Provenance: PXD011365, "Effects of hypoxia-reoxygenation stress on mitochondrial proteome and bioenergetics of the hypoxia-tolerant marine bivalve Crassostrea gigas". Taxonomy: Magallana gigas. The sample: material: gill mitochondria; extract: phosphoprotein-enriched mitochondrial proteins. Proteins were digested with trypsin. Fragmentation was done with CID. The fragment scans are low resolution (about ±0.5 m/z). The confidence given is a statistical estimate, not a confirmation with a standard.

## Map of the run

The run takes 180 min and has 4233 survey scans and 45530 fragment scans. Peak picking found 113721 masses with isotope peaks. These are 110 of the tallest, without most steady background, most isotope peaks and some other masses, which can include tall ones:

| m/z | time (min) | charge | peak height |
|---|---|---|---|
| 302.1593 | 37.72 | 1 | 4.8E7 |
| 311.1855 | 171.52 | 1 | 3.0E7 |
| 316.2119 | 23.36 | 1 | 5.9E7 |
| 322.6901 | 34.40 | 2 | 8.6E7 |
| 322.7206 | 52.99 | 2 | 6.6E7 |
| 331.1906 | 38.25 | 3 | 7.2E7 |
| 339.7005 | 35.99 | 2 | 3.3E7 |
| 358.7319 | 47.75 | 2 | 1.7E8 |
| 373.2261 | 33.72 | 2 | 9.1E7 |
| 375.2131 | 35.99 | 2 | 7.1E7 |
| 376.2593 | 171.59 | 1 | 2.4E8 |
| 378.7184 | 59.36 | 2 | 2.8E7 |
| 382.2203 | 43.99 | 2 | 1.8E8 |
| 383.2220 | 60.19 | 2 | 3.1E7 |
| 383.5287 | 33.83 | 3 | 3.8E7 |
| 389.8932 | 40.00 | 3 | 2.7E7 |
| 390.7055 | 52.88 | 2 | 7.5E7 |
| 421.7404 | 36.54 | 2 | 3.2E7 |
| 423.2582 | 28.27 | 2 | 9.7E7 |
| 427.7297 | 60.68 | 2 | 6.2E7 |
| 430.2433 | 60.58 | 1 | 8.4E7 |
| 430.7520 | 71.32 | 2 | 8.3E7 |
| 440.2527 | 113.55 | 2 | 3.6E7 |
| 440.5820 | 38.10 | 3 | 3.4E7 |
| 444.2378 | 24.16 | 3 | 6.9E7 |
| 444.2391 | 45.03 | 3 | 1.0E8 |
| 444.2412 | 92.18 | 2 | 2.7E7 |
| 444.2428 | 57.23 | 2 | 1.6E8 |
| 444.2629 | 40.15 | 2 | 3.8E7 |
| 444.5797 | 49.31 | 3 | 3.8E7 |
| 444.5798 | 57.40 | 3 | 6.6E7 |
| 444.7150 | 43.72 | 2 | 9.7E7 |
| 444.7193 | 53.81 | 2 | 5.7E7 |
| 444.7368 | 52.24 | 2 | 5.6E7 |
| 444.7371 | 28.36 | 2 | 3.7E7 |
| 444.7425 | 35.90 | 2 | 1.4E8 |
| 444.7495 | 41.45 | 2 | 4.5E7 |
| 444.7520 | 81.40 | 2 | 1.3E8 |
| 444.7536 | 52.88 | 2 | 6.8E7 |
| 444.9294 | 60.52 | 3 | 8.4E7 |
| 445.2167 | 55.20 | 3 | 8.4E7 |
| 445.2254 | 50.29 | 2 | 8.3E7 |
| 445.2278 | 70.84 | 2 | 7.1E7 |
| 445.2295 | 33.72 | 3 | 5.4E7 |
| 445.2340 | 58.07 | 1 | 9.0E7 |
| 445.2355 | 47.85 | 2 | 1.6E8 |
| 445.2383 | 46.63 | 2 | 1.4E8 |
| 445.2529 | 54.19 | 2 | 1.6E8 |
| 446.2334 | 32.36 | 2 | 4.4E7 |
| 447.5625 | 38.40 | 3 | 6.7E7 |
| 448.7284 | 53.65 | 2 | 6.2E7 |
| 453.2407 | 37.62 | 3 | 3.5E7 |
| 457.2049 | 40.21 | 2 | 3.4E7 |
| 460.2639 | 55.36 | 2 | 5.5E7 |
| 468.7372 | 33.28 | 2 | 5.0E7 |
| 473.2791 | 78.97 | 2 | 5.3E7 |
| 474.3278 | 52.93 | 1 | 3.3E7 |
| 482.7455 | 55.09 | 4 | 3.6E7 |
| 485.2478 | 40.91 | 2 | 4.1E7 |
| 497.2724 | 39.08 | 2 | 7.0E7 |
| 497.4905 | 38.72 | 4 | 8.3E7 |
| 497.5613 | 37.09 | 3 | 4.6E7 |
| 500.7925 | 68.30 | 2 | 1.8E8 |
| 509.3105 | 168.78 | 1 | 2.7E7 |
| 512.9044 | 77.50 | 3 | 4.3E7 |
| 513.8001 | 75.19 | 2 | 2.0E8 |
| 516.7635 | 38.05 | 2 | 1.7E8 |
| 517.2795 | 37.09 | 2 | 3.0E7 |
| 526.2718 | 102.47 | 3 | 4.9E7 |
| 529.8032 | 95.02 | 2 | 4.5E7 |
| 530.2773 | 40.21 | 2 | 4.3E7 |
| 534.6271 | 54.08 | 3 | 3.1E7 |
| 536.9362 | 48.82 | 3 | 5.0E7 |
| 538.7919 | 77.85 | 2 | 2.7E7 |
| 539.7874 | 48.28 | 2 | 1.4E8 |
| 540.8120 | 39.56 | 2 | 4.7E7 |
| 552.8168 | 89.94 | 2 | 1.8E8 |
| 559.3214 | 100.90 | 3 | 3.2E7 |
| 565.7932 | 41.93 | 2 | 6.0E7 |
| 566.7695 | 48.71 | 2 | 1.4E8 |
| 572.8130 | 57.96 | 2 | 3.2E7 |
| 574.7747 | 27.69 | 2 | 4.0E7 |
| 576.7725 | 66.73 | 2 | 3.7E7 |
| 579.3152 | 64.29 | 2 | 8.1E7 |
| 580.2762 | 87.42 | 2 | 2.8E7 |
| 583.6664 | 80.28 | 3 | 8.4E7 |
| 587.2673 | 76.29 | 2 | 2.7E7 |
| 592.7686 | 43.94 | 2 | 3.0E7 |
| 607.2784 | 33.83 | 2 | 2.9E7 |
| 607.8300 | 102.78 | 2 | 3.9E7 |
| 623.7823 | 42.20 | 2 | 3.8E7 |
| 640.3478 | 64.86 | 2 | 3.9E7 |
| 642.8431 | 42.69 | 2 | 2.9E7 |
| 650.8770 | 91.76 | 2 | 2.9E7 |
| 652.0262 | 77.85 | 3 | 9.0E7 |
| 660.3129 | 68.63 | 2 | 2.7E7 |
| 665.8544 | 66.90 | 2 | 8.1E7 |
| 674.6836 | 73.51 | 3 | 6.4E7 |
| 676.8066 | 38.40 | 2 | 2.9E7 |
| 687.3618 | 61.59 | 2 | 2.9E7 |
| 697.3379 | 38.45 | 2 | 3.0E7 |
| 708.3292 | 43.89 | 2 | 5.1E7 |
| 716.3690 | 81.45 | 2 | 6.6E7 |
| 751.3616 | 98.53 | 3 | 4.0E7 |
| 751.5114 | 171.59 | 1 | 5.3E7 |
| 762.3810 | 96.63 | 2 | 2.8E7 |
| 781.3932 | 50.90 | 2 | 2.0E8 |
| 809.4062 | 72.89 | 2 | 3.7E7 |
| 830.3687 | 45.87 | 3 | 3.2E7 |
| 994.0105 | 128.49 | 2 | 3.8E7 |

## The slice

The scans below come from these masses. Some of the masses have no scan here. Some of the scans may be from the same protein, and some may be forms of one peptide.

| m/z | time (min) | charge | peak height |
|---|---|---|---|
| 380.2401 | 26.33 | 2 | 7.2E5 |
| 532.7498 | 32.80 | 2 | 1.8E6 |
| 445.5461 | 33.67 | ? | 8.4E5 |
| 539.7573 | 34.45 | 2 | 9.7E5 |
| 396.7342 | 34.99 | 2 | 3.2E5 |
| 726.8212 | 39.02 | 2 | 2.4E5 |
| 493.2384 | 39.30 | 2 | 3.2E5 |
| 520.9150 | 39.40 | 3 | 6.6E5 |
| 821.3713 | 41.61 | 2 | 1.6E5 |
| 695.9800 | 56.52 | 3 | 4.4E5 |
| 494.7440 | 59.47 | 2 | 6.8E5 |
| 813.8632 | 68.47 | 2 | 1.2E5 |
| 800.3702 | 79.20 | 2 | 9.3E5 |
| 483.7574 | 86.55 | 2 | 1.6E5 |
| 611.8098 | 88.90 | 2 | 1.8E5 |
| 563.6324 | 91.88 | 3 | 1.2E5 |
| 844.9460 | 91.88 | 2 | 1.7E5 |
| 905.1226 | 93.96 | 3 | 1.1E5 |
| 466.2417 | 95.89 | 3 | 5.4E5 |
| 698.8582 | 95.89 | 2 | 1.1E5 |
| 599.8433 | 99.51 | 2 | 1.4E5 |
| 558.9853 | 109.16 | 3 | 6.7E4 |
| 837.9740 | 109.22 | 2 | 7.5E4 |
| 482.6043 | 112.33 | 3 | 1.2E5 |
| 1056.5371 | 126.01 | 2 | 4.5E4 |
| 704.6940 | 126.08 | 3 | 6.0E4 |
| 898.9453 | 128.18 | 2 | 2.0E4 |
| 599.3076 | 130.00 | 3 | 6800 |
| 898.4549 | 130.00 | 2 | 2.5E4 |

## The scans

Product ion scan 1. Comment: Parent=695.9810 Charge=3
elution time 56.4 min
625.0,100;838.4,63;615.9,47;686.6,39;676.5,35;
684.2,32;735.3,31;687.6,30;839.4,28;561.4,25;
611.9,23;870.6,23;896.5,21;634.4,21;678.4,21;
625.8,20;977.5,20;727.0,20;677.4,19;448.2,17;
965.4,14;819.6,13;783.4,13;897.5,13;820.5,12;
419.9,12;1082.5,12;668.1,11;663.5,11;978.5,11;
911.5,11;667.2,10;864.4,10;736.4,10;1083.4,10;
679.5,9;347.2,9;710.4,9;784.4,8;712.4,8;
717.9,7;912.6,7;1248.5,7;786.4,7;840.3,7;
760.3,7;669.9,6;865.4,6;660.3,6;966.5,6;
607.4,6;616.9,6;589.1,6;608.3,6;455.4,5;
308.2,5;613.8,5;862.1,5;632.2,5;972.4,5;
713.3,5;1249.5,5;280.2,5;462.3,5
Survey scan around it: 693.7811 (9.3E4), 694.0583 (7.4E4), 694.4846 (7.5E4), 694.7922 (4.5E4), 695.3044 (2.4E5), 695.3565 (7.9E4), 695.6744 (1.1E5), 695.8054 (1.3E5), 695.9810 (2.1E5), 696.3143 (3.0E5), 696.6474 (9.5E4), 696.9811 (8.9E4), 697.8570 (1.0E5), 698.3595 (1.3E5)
Possible peptides:
1. VMHQDVQPGETETWTGDR	90%
Fragment matches: 347.2: y3; 419.9: b7++; 448.2: y4; 561.4: b10++; 611.9: b11++; 615.9: y11-H2O++; 625.0: y11++; 634.4: y5; 667.2: b12-H2O++; 676.5: b12++; 710.4: b6; 717.9: b13-H2O++; 727.0: b13++; 735.3: y6; 736.4: y6 isotope; 838.4: b7; 839.4: b7 isotope; 864.4: y7; 865.4: y7 isotope; 870.6: b15++; 965.4: y8; 966.5: y8 isotope; 1248.5: y11; 1249.5: y11 isotope

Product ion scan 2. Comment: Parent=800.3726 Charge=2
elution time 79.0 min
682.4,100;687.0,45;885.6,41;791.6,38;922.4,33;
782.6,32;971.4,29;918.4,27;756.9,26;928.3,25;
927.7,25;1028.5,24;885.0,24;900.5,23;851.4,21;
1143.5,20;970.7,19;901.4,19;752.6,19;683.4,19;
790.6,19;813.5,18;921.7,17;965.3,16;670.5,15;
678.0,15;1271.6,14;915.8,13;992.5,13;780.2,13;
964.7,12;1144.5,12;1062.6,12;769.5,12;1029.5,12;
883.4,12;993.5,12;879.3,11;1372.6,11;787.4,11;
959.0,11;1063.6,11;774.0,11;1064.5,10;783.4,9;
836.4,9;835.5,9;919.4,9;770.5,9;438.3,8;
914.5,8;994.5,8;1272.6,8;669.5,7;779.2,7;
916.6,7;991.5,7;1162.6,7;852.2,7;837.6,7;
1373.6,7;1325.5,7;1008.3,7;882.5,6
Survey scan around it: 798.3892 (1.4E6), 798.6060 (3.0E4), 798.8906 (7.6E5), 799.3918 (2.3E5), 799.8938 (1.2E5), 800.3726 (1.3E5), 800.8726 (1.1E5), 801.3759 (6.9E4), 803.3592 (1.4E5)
Possible peptides:
1. NLTQDGGTMPFYQK	90%
Fragment matches: 438.3: y3; 682.4: y5; 683.4: y5 isotope; 687.0: y12++; 787.4: b8; 791.6: prec-H2O++; 813.5: y6; 900.5: b9-H2O; 914.5: y7; 918.4: b9; 919.4: b9 isotope; 971.4: y8; 1028.5: y9; 1029.5: y9 isotope; 1143.5: y10; 1162.6: b11; 1271.6: y11; 1272.6: y11 isotope; 1325.5: b12; 1372.6: y12; 1373.6: y12 isotope

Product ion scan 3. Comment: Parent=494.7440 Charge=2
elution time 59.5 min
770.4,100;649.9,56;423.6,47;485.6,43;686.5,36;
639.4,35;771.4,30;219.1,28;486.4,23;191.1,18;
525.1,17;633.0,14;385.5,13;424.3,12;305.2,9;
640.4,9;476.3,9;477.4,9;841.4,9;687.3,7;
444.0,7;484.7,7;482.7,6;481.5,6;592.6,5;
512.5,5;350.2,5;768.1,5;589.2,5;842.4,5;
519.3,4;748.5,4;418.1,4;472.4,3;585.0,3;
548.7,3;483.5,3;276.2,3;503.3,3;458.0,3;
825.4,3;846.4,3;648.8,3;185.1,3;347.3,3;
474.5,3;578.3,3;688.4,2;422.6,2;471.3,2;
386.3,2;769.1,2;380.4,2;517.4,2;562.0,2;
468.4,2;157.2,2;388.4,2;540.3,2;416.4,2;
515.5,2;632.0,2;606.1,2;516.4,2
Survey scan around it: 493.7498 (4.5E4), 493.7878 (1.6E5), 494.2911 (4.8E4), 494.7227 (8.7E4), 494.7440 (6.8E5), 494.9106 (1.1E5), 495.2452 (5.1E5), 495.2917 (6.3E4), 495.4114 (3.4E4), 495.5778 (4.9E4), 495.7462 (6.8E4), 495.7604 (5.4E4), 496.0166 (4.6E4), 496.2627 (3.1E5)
Possible peptides:
1. FAMYETVK	99%
Fragment matches: 191.1: a2; 219.1: b2; 347.3: y3; 350.2: b3; 476.3: y4; 485.6: prec-H2O++; 639.4: y5; 640.4: y5 isotope; 770.4: y6; 771.4: y6 isotope; 841.4: y7; 842.4: b7

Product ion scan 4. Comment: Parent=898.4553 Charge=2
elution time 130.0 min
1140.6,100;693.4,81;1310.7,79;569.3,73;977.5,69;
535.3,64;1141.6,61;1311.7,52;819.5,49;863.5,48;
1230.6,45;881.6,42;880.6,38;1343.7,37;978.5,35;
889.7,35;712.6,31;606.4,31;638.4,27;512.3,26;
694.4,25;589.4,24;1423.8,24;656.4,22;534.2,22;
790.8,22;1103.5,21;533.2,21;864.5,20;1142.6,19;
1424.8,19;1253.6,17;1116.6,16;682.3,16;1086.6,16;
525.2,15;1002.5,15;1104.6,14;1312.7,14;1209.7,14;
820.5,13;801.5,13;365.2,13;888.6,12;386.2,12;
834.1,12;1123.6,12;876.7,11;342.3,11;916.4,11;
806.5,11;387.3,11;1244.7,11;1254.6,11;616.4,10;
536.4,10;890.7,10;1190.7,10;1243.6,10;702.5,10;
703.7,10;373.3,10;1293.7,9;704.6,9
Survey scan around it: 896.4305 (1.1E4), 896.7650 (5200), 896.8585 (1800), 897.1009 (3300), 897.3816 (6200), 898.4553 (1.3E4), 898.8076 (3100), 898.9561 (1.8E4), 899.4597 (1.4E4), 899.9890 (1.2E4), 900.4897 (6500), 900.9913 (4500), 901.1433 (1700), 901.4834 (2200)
Possible peptides:
1. TDGVLGLYNGLSASIC[+57.0215]R	99%
Fragment matches: 373.3: b4; 525.2: b6-H2O; 535.3: y4; 536.4: y4 isotope; 589.4: y5-NH3; 606.4: y5; 638.4: b7-H2O; 656.4: b7; 693.4: y6; 694.4: y6 isotope; 712.6: y13++; 801.5: b8-H2O; 806.5: y7; 819.5: b8; 820.5: b8 isotope; 863.5: y8; 864.5: y8 isotope; 889.7: prec-H2O++; 916.4: b9-NH3; 977.5: y9; 978.5: y9 isotope; 1086.6: b11-NH3; 1103.5: b11; 1104.6: b11 isotope; 1123.6: y10-NH3; 1140.6: y10; 1141.6: y10 isotope; 1190.7: b12; 1243.6: b13-H2O; 1244.7: b13-NH3; 1253.6: y11; 1254.6: y11 isotope; 1293.7: y12-NH3; 1310.7: y12; 1311.7: y12 isotope; 1423.8: y13; 1424.8: y13 isotope

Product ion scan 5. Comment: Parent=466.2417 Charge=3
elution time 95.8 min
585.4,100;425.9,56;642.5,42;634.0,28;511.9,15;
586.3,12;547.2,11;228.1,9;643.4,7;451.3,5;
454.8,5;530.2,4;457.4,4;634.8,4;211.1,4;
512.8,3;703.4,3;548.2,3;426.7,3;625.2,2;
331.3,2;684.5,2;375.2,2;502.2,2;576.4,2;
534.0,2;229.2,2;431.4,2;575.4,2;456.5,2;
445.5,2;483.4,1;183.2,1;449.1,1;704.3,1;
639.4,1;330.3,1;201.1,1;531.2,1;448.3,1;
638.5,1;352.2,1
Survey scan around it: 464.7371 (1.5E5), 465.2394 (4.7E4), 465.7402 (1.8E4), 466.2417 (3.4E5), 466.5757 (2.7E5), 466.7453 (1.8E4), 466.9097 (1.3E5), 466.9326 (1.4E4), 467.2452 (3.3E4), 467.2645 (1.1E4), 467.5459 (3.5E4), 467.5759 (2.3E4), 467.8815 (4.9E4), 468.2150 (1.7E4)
Possible peptides:
1. LNFGDFKEDLAK	99%
Fragment matches: 211.1: b2-NH3; 228.1: b2; 331.3: y3; 375.2: b3; 425.9: y7++; 511.9: y9++; 530.2: b5-NH3; 531.2: b5-NH3 isotope; 547.2: b5; 548.2: b5 isotope; 585.4: y10++; 642.5: y11++; 703.4: y6; 704.3: y6 isotope

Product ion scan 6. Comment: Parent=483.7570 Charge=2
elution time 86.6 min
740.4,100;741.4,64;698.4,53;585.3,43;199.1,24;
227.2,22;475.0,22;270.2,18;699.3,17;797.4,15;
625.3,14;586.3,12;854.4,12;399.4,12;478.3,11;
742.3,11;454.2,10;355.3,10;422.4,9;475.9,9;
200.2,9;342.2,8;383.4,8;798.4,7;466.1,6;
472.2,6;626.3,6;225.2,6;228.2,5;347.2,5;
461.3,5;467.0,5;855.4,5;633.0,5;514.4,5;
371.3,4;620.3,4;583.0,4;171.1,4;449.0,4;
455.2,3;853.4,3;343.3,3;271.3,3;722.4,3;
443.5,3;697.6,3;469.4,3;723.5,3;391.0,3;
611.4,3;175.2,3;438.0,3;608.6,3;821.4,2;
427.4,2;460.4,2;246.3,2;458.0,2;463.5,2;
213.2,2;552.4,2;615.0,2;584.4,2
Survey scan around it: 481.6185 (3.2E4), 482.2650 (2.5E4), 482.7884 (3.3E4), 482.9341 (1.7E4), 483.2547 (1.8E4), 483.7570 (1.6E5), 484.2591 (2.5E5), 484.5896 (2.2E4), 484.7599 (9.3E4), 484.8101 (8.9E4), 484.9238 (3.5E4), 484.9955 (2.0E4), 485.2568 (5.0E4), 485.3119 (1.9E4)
Possible peptides:
1. IIDFMTAR	99%
Fragment matches: 175.2: y1; 199.1: a2; 227.2: b2; 342.2: b3; 347.2: y3; 475.0: prec-H2O++; 478.3: y4; 620.3: b5; 625.3: y5; 626.3: y5 isotope; 722.4: y6-H2O; 740.4: y6; 853.4: y7

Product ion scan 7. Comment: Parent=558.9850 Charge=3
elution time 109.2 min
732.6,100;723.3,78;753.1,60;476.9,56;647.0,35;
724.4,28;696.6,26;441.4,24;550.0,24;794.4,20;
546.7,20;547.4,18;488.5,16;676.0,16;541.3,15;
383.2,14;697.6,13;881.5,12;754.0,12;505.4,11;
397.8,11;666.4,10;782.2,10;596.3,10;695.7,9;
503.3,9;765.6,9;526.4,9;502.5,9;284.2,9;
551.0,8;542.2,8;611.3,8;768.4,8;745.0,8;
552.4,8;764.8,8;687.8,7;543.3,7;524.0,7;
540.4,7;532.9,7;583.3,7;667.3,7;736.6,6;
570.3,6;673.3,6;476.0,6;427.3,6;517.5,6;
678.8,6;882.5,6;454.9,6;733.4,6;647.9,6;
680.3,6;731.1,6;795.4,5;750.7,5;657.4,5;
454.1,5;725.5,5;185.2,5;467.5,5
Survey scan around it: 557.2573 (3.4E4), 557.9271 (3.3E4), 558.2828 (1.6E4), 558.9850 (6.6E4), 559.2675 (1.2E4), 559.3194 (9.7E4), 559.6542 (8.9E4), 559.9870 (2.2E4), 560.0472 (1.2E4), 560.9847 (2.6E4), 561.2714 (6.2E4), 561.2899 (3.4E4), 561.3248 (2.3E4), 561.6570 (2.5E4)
Possible peptides:
1. AVLVTVGQLAGYDQIK	99%
Fragment matches: 284.2: b3; 383.2: b4; 397.8: y7++; 441.4: b9++; 476.9: b10++; 503.3: y4; 505.4: b11++; 546.7: y10++; 583.3: b6; 596.3: y11++; 647.0: y12++; 666.4: y5; 696.6: y13++; 723.3: y6; 724.4: y6 isotope; 753.1: y14++; 764.8: b15++; 768.4: b8; 794.4: y7; 795.4: y7 isotope; 881.5: b9; 882.5: b9 isotope

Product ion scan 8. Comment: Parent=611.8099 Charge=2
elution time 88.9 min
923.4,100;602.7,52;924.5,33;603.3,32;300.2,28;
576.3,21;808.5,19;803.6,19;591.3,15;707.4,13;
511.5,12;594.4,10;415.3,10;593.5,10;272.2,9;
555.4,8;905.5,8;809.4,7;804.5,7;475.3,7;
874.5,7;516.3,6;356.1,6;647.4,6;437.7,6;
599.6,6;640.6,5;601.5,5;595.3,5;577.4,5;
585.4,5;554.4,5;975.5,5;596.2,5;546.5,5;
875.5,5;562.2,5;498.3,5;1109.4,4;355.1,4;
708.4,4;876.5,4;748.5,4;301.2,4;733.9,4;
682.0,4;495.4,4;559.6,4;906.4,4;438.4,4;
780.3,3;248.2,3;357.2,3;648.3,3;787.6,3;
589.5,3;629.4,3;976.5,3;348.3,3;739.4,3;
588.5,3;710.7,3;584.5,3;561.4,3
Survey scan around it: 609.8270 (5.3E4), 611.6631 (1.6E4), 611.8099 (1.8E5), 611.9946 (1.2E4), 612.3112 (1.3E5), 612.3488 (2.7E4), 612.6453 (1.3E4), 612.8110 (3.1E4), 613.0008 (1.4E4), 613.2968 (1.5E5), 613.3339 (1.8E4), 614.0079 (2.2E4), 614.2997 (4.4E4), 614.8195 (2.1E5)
Possible peptides:
1. LWDTMTNITK	99%
Fragment matches: 248.2: y2; 272.2: a2; 300.2: b2; 415.3: b3; 475.3: y4; 498.3: b4-H2O; 516.3: b4; 555.4: y9++; 576.3: y5; 577.4: y5 isotope; 602.7: prec-H2O++; 629.4: b5-H2O; 647.4: b5; 648.3: b5 isotope; 707.4: y6; 708.4: y6 isotope; 748.5: b6; 808.5: y7; 809.4: y7 isotope; 905.5: y8-H2O; 923.4: y8; 924.5: y8 isotope; 975.5: b8; 976.5: b8 isotope

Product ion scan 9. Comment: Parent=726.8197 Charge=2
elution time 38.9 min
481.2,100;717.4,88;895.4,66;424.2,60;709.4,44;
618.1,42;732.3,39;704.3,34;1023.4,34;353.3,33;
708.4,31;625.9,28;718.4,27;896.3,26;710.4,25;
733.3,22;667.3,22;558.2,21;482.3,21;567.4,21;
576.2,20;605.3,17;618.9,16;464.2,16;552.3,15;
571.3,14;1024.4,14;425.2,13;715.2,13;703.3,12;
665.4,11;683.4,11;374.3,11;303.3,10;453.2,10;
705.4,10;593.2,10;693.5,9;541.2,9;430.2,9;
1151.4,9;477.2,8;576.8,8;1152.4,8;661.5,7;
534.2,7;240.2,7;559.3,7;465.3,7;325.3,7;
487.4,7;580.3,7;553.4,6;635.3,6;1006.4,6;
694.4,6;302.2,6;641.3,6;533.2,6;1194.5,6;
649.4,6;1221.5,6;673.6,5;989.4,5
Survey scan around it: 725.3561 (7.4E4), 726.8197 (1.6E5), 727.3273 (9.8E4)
Possible peptides:
1. MAVQQYPC[+57.0215]NEGR	99%
Fragment matches: 302.2: b3; 430.2: b4; 541.2: b5-NH3; 558.2: b5; 559.3: b5 isotope; 567.4: y9-H2O++; 576.2: y9++; 625.9: y10++; 635.3: y5; 661.5: y11++; 703.3: b6-H2O; 704.3: b6-NH3; 705.4: b6-NH3 isotope; 715.2: y6-NH3; 717.4: prec-H2O++; 732.3: y6; 733.3: y6 isotope; 895.4: y7; 896.3: y7 isotope; 1006.4: y8-NH3; 1023.4: y8; 1024.4: y8 isotope; 1151.4: y9; 1152.4: y9 isotope; 1221.5: b10

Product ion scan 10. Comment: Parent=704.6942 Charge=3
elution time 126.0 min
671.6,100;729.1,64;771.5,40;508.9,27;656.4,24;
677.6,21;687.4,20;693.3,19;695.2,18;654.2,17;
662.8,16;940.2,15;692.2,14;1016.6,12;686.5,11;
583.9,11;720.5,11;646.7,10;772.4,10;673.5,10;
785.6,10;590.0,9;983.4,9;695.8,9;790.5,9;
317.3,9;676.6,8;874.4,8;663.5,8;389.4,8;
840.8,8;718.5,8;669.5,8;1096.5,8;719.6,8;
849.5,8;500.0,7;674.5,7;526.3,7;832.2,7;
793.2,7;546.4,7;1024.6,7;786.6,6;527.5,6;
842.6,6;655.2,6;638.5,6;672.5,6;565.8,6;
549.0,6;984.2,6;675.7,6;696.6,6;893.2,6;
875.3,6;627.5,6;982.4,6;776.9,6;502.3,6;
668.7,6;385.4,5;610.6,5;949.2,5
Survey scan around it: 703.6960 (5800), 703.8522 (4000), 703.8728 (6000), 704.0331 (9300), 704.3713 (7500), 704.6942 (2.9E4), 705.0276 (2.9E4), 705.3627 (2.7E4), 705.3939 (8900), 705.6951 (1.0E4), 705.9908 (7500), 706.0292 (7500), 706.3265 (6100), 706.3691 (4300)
Possible peptides:
1. VDLSQLDPNNPELMLQASK	99%
Fragment matches: 508.9: y9++; 526.3: b5-NH3; 546.4: y5; 549.0: b10++; 565.8: y10++; 638.5: b6-H2O; 656.4: b6; 671.6: y12++; 718.5: b13++; 729.1: y13++; 771.5: b7; 772.4: b7 isotope; 785.6: y14++; 790.5: y7; 849.5: y15++; 893.2: y16++; 940.2: b17++; 983.4: b18++; 1016.6: y9; 1096.5: b10

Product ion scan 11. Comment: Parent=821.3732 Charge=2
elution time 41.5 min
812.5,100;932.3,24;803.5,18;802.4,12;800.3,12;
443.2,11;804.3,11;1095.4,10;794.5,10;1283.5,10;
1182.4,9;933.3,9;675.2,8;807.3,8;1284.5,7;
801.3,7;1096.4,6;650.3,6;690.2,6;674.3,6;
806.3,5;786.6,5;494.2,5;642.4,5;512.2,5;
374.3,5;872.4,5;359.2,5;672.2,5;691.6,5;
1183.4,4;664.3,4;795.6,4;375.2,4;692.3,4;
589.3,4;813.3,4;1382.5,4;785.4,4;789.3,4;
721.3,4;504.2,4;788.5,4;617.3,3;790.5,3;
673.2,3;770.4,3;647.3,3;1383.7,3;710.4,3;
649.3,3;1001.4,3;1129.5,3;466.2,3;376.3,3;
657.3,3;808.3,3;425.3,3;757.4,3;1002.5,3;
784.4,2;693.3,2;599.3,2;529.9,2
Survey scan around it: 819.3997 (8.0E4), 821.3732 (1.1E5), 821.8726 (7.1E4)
Possible peptides:
1. QMVTSYNPGC[+57.0215]QTQK	99%
Fragment matches: 443.2: b4-NH3; 504.2: y4; 647.3: y5-NH3; 664.3: y5; 692.3: b6-H2O; 710.4: b6; 721.3: y6; 800.3: y7-H2O; 806.3: b7-H2O; 807.3: b7-NH3; 808.3: b7-NH3 isotope; 812.5: prec-H2O++; 932.3: y8; 933.3: y8 isotope; 1095.4: y9; 1096.4: y9 isotope; 1182.4: y10; 1183.4: y10 isotope; 1283.5: y11; 1284.5: y11 isotope; 1382.5: y12; 1383.7: y12 isotope

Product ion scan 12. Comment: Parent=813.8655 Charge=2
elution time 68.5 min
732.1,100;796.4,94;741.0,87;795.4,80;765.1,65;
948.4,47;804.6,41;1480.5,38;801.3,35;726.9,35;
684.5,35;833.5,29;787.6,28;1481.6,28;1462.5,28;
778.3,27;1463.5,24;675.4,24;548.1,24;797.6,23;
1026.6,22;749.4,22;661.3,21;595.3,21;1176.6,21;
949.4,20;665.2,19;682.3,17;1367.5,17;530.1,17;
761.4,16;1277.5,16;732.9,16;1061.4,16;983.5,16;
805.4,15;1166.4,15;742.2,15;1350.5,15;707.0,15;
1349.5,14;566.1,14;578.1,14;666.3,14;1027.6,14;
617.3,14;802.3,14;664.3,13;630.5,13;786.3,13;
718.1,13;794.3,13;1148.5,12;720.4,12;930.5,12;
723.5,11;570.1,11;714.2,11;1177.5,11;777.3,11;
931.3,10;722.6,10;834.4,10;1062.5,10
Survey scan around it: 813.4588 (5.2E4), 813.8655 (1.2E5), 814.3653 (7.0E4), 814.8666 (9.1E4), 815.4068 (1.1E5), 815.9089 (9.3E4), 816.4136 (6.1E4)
Possible peptides:
1. EGYTDLDTDRSNIQ	99%
Fragment matches: 548.1: b5-H2O; 566.1: b5; 617.3: y5; 661.3: b6-H2O; 684.5: b12++; 714.2: y6-H2O; 732.1: y6 or b13-H2O++; 741.0: b13++; 749.4: y13++; 794.3: b7; 804.6: prec-H2O++; 833.5: y7; 834.4: y7 isotope; 948.4: y8; 949.4: y8 isotope; 1061.4: y9; 1062.5: y9 isotope; 1148.5: b10-H2O; 1166.4: b10; 1176.6: y10; 1177.5: y10 isotope; 1277.5: y11; 1349.5: b12-H2O; 1350.5: b12-NH3; 1367.5: b12; 1462.5: b13-H2O; 1463.5: b13-H2O isotope; 1480.5: b13; 1481.6: b13 isotope

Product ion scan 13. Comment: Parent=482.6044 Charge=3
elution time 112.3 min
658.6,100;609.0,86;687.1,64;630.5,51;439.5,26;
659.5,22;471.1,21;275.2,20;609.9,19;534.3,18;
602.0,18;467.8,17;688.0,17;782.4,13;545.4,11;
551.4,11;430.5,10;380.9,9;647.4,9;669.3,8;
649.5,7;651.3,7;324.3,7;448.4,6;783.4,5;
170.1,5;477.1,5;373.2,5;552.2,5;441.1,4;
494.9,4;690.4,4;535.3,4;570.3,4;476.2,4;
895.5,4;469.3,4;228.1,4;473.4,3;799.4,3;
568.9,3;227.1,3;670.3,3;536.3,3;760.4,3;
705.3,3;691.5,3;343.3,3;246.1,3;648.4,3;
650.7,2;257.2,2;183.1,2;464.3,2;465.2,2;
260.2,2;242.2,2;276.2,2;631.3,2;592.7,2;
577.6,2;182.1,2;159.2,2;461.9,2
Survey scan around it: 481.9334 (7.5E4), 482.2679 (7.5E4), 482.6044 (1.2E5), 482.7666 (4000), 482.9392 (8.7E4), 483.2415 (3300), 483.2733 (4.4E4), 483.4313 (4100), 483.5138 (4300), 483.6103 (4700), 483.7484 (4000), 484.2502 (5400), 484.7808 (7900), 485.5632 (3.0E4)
Possible peptides:
1. WGLETVLLGSDKK	99%
Fragment matches: 257.2: y2-H2O; 275.2: y2; 324.3: y6++; 380.9: y7++; 430.5: y8++; 534.3: y5; 535.3: y5 isotope; 545.4: y10++; 602.0: y11++; 630.5: y12++; 647.4: y6; 648.4: y6 isotope; 760.4: y7; 799.4: b7

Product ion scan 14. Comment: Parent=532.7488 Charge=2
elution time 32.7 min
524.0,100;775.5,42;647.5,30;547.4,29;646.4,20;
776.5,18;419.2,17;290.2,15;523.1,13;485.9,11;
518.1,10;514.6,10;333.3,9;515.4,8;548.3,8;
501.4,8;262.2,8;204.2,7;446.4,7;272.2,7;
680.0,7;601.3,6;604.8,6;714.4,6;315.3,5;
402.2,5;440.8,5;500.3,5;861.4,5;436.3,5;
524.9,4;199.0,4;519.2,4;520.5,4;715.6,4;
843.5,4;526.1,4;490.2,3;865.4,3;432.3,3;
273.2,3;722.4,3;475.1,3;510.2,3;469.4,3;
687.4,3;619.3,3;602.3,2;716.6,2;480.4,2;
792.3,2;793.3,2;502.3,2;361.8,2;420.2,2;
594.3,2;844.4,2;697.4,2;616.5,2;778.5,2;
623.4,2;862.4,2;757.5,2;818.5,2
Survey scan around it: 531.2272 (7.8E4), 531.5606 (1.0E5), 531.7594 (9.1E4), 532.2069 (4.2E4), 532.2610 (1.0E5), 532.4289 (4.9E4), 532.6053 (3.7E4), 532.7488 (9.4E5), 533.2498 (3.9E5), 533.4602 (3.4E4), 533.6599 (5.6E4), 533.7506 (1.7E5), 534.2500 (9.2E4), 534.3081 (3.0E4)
Possible peptides:
1. C[+57.0215]EEVTIEGK	99%
Fragment matches: 204.2: y2; 262.2: a2; 272.2: b2-H2O; 290.2: b2; 333.3: y3; 419.2: b3; 420.2: b3 isotope; 446.4: y4; 490.2: a4; 500.3: b4-H2O; 518.1: b4; 519.2: b4 isotope; 524.0: prec-H2O++; 547.4: y5; 548.3: y5 isotope; 601.3: b5-H2O; 602.3: b5-H2O isotope; 619.3: b5; 646.4: y6; 714.4: b6-H2O; 757.5: y7-H2O; 775.5: y7; 776.5: y7 isotope; 843.5: b7-H2O; 844.4: b7-H2O isotope; 861.4: b7; 862.4: b7 isotope

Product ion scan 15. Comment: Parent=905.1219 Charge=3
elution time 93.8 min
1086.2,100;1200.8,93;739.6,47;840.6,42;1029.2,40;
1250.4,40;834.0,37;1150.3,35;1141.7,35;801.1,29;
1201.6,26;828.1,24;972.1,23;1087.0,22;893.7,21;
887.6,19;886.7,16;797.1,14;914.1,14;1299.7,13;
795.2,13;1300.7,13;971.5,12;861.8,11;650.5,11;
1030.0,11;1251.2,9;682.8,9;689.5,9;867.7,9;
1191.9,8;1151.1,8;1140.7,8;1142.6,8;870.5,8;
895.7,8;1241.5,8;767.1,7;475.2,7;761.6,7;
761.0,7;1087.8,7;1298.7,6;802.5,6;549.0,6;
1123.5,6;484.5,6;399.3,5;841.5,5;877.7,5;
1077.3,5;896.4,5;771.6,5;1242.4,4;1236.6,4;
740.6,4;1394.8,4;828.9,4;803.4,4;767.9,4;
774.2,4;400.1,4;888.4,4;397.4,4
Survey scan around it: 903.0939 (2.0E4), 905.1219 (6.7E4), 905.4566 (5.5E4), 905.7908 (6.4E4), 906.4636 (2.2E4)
Possible peptides:
1. ITVTQNDDFSDGGPGLEAVQIRPQR	99%
Fragment matches: 397.4: b4-H2O; 399.3: y6++; 484.5: y8++; 549.0: y9++; 682.8: y12++; 739.6: y14++; 797.1: y15++; 834.0: y23+++; 840.6: y16++; 867.7: y24+++; 887.6: b8; 888.4: b8 isotope; 896.4: y7; 914.1: y17++; 971.5: y18++; 1029.2: y19++; 1086.2: y20++; 1150.3: y21++; 1200.8: y22++; 1236.6: b11; 1250.4: y23++

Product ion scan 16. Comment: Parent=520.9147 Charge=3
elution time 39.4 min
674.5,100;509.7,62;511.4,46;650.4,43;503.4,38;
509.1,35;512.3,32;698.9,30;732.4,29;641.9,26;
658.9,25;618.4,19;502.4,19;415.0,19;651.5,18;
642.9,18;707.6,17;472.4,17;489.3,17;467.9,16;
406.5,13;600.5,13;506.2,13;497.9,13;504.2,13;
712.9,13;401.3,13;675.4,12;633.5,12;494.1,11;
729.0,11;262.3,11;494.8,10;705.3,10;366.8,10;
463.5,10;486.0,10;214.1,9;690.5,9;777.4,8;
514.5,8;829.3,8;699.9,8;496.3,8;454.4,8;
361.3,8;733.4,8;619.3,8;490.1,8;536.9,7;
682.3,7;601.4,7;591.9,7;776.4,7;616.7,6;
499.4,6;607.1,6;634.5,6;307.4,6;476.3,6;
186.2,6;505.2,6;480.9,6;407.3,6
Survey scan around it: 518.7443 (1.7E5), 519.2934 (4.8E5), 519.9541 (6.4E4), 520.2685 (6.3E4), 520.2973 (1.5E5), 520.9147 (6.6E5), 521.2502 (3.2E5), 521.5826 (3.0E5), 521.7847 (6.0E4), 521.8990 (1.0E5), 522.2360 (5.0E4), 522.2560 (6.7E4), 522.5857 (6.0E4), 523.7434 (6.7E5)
Possible peptides:
1. FNVHDSENEQTIK	99%
Fragment matches: 262.3: b2; 366.8: y6++; 415.0: b7++; 489.3: y4; 490.1: y4 isotope; 536.9: b9++; 618.4: y5; 619.3: y5 isotope; 650.4: y11++; 682.3: b6-H2O; 732.4: y6; 733.4: y6 isotope; 829.3: b7

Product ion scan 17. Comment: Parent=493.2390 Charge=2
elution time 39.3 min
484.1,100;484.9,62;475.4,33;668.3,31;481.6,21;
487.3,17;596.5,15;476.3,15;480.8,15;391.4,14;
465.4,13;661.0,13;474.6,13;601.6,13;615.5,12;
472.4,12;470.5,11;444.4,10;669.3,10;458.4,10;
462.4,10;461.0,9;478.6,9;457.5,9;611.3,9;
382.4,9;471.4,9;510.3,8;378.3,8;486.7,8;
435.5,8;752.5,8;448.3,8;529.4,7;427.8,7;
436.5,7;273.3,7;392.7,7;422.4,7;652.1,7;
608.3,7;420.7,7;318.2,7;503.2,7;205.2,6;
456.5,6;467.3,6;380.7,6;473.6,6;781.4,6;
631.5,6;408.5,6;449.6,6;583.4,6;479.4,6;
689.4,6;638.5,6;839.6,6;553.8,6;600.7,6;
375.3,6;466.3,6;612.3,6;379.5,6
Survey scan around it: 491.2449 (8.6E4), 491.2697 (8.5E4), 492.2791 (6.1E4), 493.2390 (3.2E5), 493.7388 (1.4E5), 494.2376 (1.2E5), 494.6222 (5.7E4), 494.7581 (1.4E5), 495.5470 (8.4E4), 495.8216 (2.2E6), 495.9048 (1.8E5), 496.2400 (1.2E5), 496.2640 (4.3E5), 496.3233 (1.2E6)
Possible peptides:
1. FGLGTSM[+15.9949]EK	85%
Fragment matches: 205.2: b2; 318.2: b3; 375.3: b4; 391.4: y7++; 458.4: b5-H2O; 484.1: prec-H2O++; 510.3: y4; 611.3: y5; 668.3: y6; 669.3: y6 isotope; 781.4: y7

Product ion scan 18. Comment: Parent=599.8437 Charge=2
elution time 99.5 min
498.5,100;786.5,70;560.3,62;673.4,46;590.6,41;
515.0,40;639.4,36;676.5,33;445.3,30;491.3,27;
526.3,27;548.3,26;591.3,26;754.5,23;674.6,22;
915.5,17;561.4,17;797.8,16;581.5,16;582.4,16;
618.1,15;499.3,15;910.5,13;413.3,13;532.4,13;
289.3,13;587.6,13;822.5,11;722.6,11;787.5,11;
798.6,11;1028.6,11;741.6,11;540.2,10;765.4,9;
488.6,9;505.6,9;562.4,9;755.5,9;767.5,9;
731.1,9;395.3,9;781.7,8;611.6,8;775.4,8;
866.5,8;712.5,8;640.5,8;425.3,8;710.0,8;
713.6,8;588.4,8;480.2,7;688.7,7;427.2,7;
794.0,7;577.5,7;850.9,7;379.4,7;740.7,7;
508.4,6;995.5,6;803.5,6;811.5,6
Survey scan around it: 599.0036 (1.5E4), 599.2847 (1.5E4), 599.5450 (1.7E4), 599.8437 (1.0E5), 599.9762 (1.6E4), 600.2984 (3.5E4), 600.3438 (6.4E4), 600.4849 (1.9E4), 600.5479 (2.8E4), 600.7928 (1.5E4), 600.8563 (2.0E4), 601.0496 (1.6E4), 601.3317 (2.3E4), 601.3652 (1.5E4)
Possible peptides:
1. VALELLDGVNR	99%
Fragment matches: 289.3: y2; 395.3: b4-H2O; 413.3: b4; 427.2: y4-H2O; 445.3: y4; 508.4: b5-H2O; 515.0: y9++; 526.3: b5; 560.3: y5; 561.4: y5 isotope; 590.6: prec-H2O++; 639.4: b6; 640.5: b6 isotope; 673.4: y6; 674.6: y6 isotope; 754.5: b7; 755.5: b7 isotope; 786.5: y7; 787.5: y7 isotope; 811.5: b8; 910.5: b9; 915.5: y8; 1028.6: y9

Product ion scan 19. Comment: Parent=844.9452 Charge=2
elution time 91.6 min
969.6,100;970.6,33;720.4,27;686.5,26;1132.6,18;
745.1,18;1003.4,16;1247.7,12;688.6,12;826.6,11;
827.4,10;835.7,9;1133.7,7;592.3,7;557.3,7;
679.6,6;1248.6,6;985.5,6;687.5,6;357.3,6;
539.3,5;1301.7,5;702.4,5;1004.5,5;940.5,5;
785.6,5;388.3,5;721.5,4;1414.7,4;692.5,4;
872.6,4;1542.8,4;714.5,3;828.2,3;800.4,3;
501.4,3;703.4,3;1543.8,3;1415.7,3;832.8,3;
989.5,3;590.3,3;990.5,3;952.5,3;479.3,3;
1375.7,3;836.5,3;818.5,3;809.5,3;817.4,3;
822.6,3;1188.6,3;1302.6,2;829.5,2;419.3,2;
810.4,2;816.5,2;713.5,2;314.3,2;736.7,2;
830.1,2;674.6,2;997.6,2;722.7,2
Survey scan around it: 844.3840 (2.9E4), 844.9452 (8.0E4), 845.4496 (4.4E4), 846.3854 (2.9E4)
Possible peptides:
1. AEIQDYPSVGQIIQK	98%
Fragment matches: 314.3: b3; 388.3: y3; 501.4: y4; 539.3: b5-H2O; 557.3: b5; 686.5: y6; 687.5: y6 isotope; 688.6: y12++; 702.4: b6-H2O; 720.4: b6; 721.5: b6 isotope; 745.1: y13++; 785.6: y7; 809.5: y14++; 817.4: b7; 835.7: prec-H2O++; 872.6: y8; 952.5: y9-NH3; 969.6: y9; 970.6: y9 isotope; 985.5: b9-H2O; 1003.4: b9; 1004.5: b9 isotope; 1132.6: y10; 1133.7: y10 isotope; 1188.6: b11; 1247.7: y11; 1248.6: y11 isotope; 1301.7: b12; 1302.6: b12 isotope; 1375.7: y12; 1414.7: b13; 1415.7: b13 isotope; 1542.8: b14; 1543.8: b14 isotope

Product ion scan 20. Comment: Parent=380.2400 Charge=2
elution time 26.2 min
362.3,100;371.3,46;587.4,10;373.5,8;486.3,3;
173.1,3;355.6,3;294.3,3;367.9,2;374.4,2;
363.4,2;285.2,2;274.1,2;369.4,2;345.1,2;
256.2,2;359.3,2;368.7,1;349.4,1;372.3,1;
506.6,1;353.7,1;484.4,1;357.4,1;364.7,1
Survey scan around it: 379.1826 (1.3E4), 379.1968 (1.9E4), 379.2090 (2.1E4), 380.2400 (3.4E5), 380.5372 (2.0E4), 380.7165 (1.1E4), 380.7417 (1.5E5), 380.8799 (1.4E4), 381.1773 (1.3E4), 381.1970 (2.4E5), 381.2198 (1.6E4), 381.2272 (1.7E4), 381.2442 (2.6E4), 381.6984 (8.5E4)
Possible peptides:
1. ATTLVVR	98%
Fragment matches: 173.1: b2; 285.2: y5-H2O++; 294.3: y5++; 371.3: prec-H2O++; 587.4: y5

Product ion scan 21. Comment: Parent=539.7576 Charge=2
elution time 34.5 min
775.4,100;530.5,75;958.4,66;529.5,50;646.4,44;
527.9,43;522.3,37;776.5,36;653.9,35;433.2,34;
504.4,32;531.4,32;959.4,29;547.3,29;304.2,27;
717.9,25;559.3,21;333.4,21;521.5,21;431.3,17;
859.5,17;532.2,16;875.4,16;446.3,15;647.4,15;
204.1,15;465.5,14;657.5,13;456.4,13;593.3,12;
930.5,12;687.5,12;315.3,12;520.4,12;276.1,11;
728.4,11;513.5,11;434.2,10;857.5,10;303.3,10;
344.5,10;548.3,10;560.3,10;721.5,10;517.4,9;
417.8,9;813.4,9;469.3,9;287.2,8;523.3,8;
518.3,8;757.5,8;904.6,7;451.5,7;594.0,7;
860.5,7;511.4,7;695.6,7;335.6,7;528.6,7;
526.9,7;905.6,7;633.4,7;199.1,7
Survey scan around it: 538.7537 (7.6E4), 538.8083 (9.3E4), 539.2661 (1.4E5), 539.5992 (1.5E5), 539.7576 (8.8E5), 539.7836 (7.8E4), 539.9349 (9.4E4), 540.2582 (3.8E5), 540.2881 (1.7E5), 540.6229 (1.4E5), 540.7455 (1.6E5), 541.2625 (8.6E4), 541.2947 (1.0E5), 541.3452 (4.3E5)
Relative to scan 14, the neutral mass is about 14.02 Da heavier. The peaks in common include scan 14's y2, y3, y4, y5, y6 and y7. Shifted by that mass: that scan's b2 to 304.2, b3 to 433.2, b5 to 633.4, b7 to 875.4.
Possible peptides:
1. C[+71.0371]EEVTIEGK	90%
Fragment matches: 204.1: y2; 276.1: a2; 304.2: b2; 333.4: y3; 433.2: b3; 434.2: b3 isotope; 446.3: y4; 530.5: prec-H2O++; 547.3: y5; 548.3: y5 isotope; 633.4: b5; 646.4: y6; 647.4: y6 isotope; 728.4: b6-H2O; 757.5: y7-H2O; 775.4: y7; 776.5: y7 isotope; 857.5: b7-H2O; 875.4: b7; 904.6: y8

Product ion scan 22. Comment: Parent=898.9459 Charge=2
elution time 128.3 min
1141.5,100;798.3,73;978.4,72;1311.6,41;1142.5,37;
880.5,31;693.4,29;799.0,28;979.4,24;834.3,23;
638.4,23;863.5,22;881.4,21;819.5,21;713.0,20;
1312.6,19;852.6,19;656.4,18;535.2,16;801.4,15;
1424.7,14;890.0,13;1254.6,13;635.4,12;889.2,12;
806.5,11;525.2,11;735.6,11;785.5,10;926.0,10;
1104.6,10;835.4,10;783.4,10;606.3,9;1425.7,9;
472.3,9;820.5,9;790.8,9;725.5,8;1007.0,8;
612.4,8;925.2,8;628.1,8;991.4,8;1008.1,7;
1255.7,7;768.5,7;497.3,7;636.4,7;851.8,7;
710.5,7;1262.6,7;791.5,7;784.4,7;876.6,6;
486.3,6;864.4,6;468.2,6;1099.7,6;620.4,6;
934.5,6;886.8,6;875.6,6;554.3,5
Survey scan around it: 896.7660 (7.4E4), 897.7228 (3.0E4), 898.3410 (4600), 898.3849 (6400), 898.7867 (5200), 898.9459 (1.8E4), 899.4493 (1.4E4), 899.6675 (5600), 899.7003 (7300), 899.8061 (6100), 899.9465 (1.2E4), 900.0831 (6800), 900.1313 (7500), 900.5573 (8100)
Against scan 4, this peptide measures about 0.98 Da heavier. The peaks in common include scan 4's b7, b8, y4, y5, y6, y7, y8 and y13++.
Possible peptides:
1. TDGVLGLYN[+0.9840]GLSASIC[+57.0215]R	98%
Fragment matches: 468.2: b5-H2O; 486.3: b5; 525.2: b6-H2O; 535.2: y4; 606.3: y5; 638.4: b7-H2O; 656.4: b7; 693.4: y6; 713.0: y13++; 801.4: b8-H2O; 806.5: y7; 819.5: b8; 820.5: b8 isotope; 863.5: y8; 864.4: y8 isotope; 890.0: prec-H2O++; 934.5: b9; 978.4: y9; 979.4: y9 isotope; 991.4: b10; 1104.6: b11; 1141.5: y10; 1142.5: y10 isotope; 1254.6: y11; 1255.7: y11 isotope; 1262.6: b13; 1311.6: y12; 1312.6: y12 isotope; 1424.7: y13; 1425.7: y13 isotope

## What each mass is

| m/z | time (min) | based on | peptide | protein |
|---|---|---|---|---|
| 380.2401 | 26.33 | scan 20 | ATTLVVR | Mitochondrial dicarboxylate carrier (A0A8W8LGV1) |
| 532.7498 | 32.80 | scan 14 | C[+57.0215]EEVTIEGK | LDLR chaperone MESD (K1QB01) |
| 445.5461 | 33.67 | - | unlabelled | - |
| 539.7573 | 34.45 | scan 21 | C[+71.0371]EEVTIEGK | LDLR chaperone MESD (K1QB01) |
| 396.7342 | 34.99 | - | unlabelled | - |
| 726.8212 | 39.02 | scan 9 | MAVQQYPC[+57.0215]NEGR | Uncharacterized protein (A0A8W8IJ70) |
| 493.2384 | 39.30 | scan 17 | FGLGTSM[+15.9949]EK | Integrin beta (A0A8W8K5D0) |
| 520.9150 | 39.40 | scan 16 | FNVHDSENEQTIK | Integrin beta (A0A8W8K5D0) |
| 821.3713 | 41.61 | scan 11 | QMVTSYNPGC[+57.0215]QTQK | Lysosomal protein NCU-G1 (A0A8W8HXN9) |
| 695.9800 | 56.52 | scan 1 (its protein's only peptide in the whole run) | VMHQDVQPGETETWTGDR | Arrestin domain-containing protein 3 (K1RXR0) (rests on one peptide) |
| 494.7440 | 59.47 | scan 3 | FAMYETVK | Mitochondrial dicarboxylate carrier (A0A8W8LGV1) |
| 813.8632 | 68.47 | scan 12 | EGYTDLDTDRSNIQ | Lysosomal protein NCU-G1 (A0A8W8HXN9) |
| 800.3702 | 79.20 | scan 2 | NLTQDGGTMPFYQK | Mitochondrial dicarboxylate carrier (A0A8W8LGV1) |
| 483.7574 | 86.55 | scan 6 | IIDFMTAR | Methyltransferase FkbM domain-containing protein (A0A8W8JT30) |
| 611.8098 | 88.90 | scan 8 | LWDTMTNITK | Anoctamin (A0A8W8JE65) |
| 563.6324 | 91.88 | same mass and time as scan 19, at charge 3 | AEIQDYPSVGQIIQK | Integrin beta (A0A8W8K5D0) |
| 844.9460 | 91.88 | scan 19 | AEIQDYPSVGQIIQK | Integrin beta (A0A8W8K5D0) |
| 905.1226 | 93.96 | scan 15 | ITVTQNDDFSDGGPGLEAVQIRPQR | Integrin beta (A0A8W8K5D0) |
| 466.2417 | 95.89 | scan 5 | LNFGDFKEDLAK | Mitochondrial dicarboxylate carrier (A0A8W8LGV1) |
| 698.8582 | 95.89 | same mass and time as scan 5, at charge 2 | LNFGDFKEDLAK | Mitochondrial dicarboxylate carrier (A0A8W8LGV1) |
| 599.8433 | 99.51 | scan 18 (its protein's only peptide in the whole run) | VALELLDGVNR | Guanylate cyclase (A0A8W8N3H0) (rests on one peptide) |
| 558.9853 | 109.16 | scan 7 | AVLVTVGQLAGYDQIK | Mitochondrial dicarboxylate carrier (A0A8W8LGV1) |
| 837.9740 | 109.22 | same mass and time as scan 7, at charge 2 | AVLVTVGQLAGYDQIK | Mitochondrial dicarboxylate carrier (A0A8W8LGV1) |
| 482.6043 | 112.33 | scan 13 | WGLETVLLGSDKK | Lysosomal protein NCU-G1 (A0A8W8HXN9) |
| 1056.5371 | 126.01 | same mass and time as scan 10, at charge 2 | VDLSQLDPNNPELMLQASK | LDLR chaperone MESD (K1QB01) |
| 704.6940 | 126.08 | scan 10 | VDLSQLDPNNPELMLQASK | LDLR chaperone MESD (K1QB01) |
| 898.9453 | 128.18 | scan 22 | TDGVLGLYN[+0.9840]GLSASIC[+57.0215]R | Mitochondrial dicarboxylate carrier (A0A8W8LGV1) |
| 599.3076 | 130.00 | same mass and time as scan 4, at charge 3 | TDGVLGLYNGLSASIC[+57.0215]R | Mitochondrial dicarboxylate carrier (A0A8W8LGV1) |
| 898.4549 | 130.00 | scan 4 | TDGVLGLYNGLSASIC[+57.0215]R | Mitochondrial dicarboxylate carrier (A0A8W8LGV1) |

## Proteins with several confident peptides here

- Scans 2, 3, 4, 5, 7, 20 and 22: 6 peptides of Mitochondrial dicarboxylate carrier (A0A8W8LGV1, Magallana gigas). These scans cover residues 45-51, 55-71, 80-87, 89-102, 171-186 and 280-291 of its 293 residues.
- Scans 10, 14 and 21: 2 peptides of LDLR chaperone MESD (CGI_10004916, K1QB01, Magallana gigas). These scans cover residues 73-91 and 162-170 of its 224 residues.
- Scans 11, 12 and 13: 3 peptides of Lysosomal protein NCU-G1 (A0A8W8HXN9, Magallana gigas). These scans cover residues 23-36, 230-242 and 407-420 of its 420 residues.
- Scans 15, 16, 17 and 19: 4 peptides of Integrin beta (A0A8W8K5D0, Magallana gigas). These scans cover residues 77-101, 166-174, 292-306 and 679-691 of its 779 residues.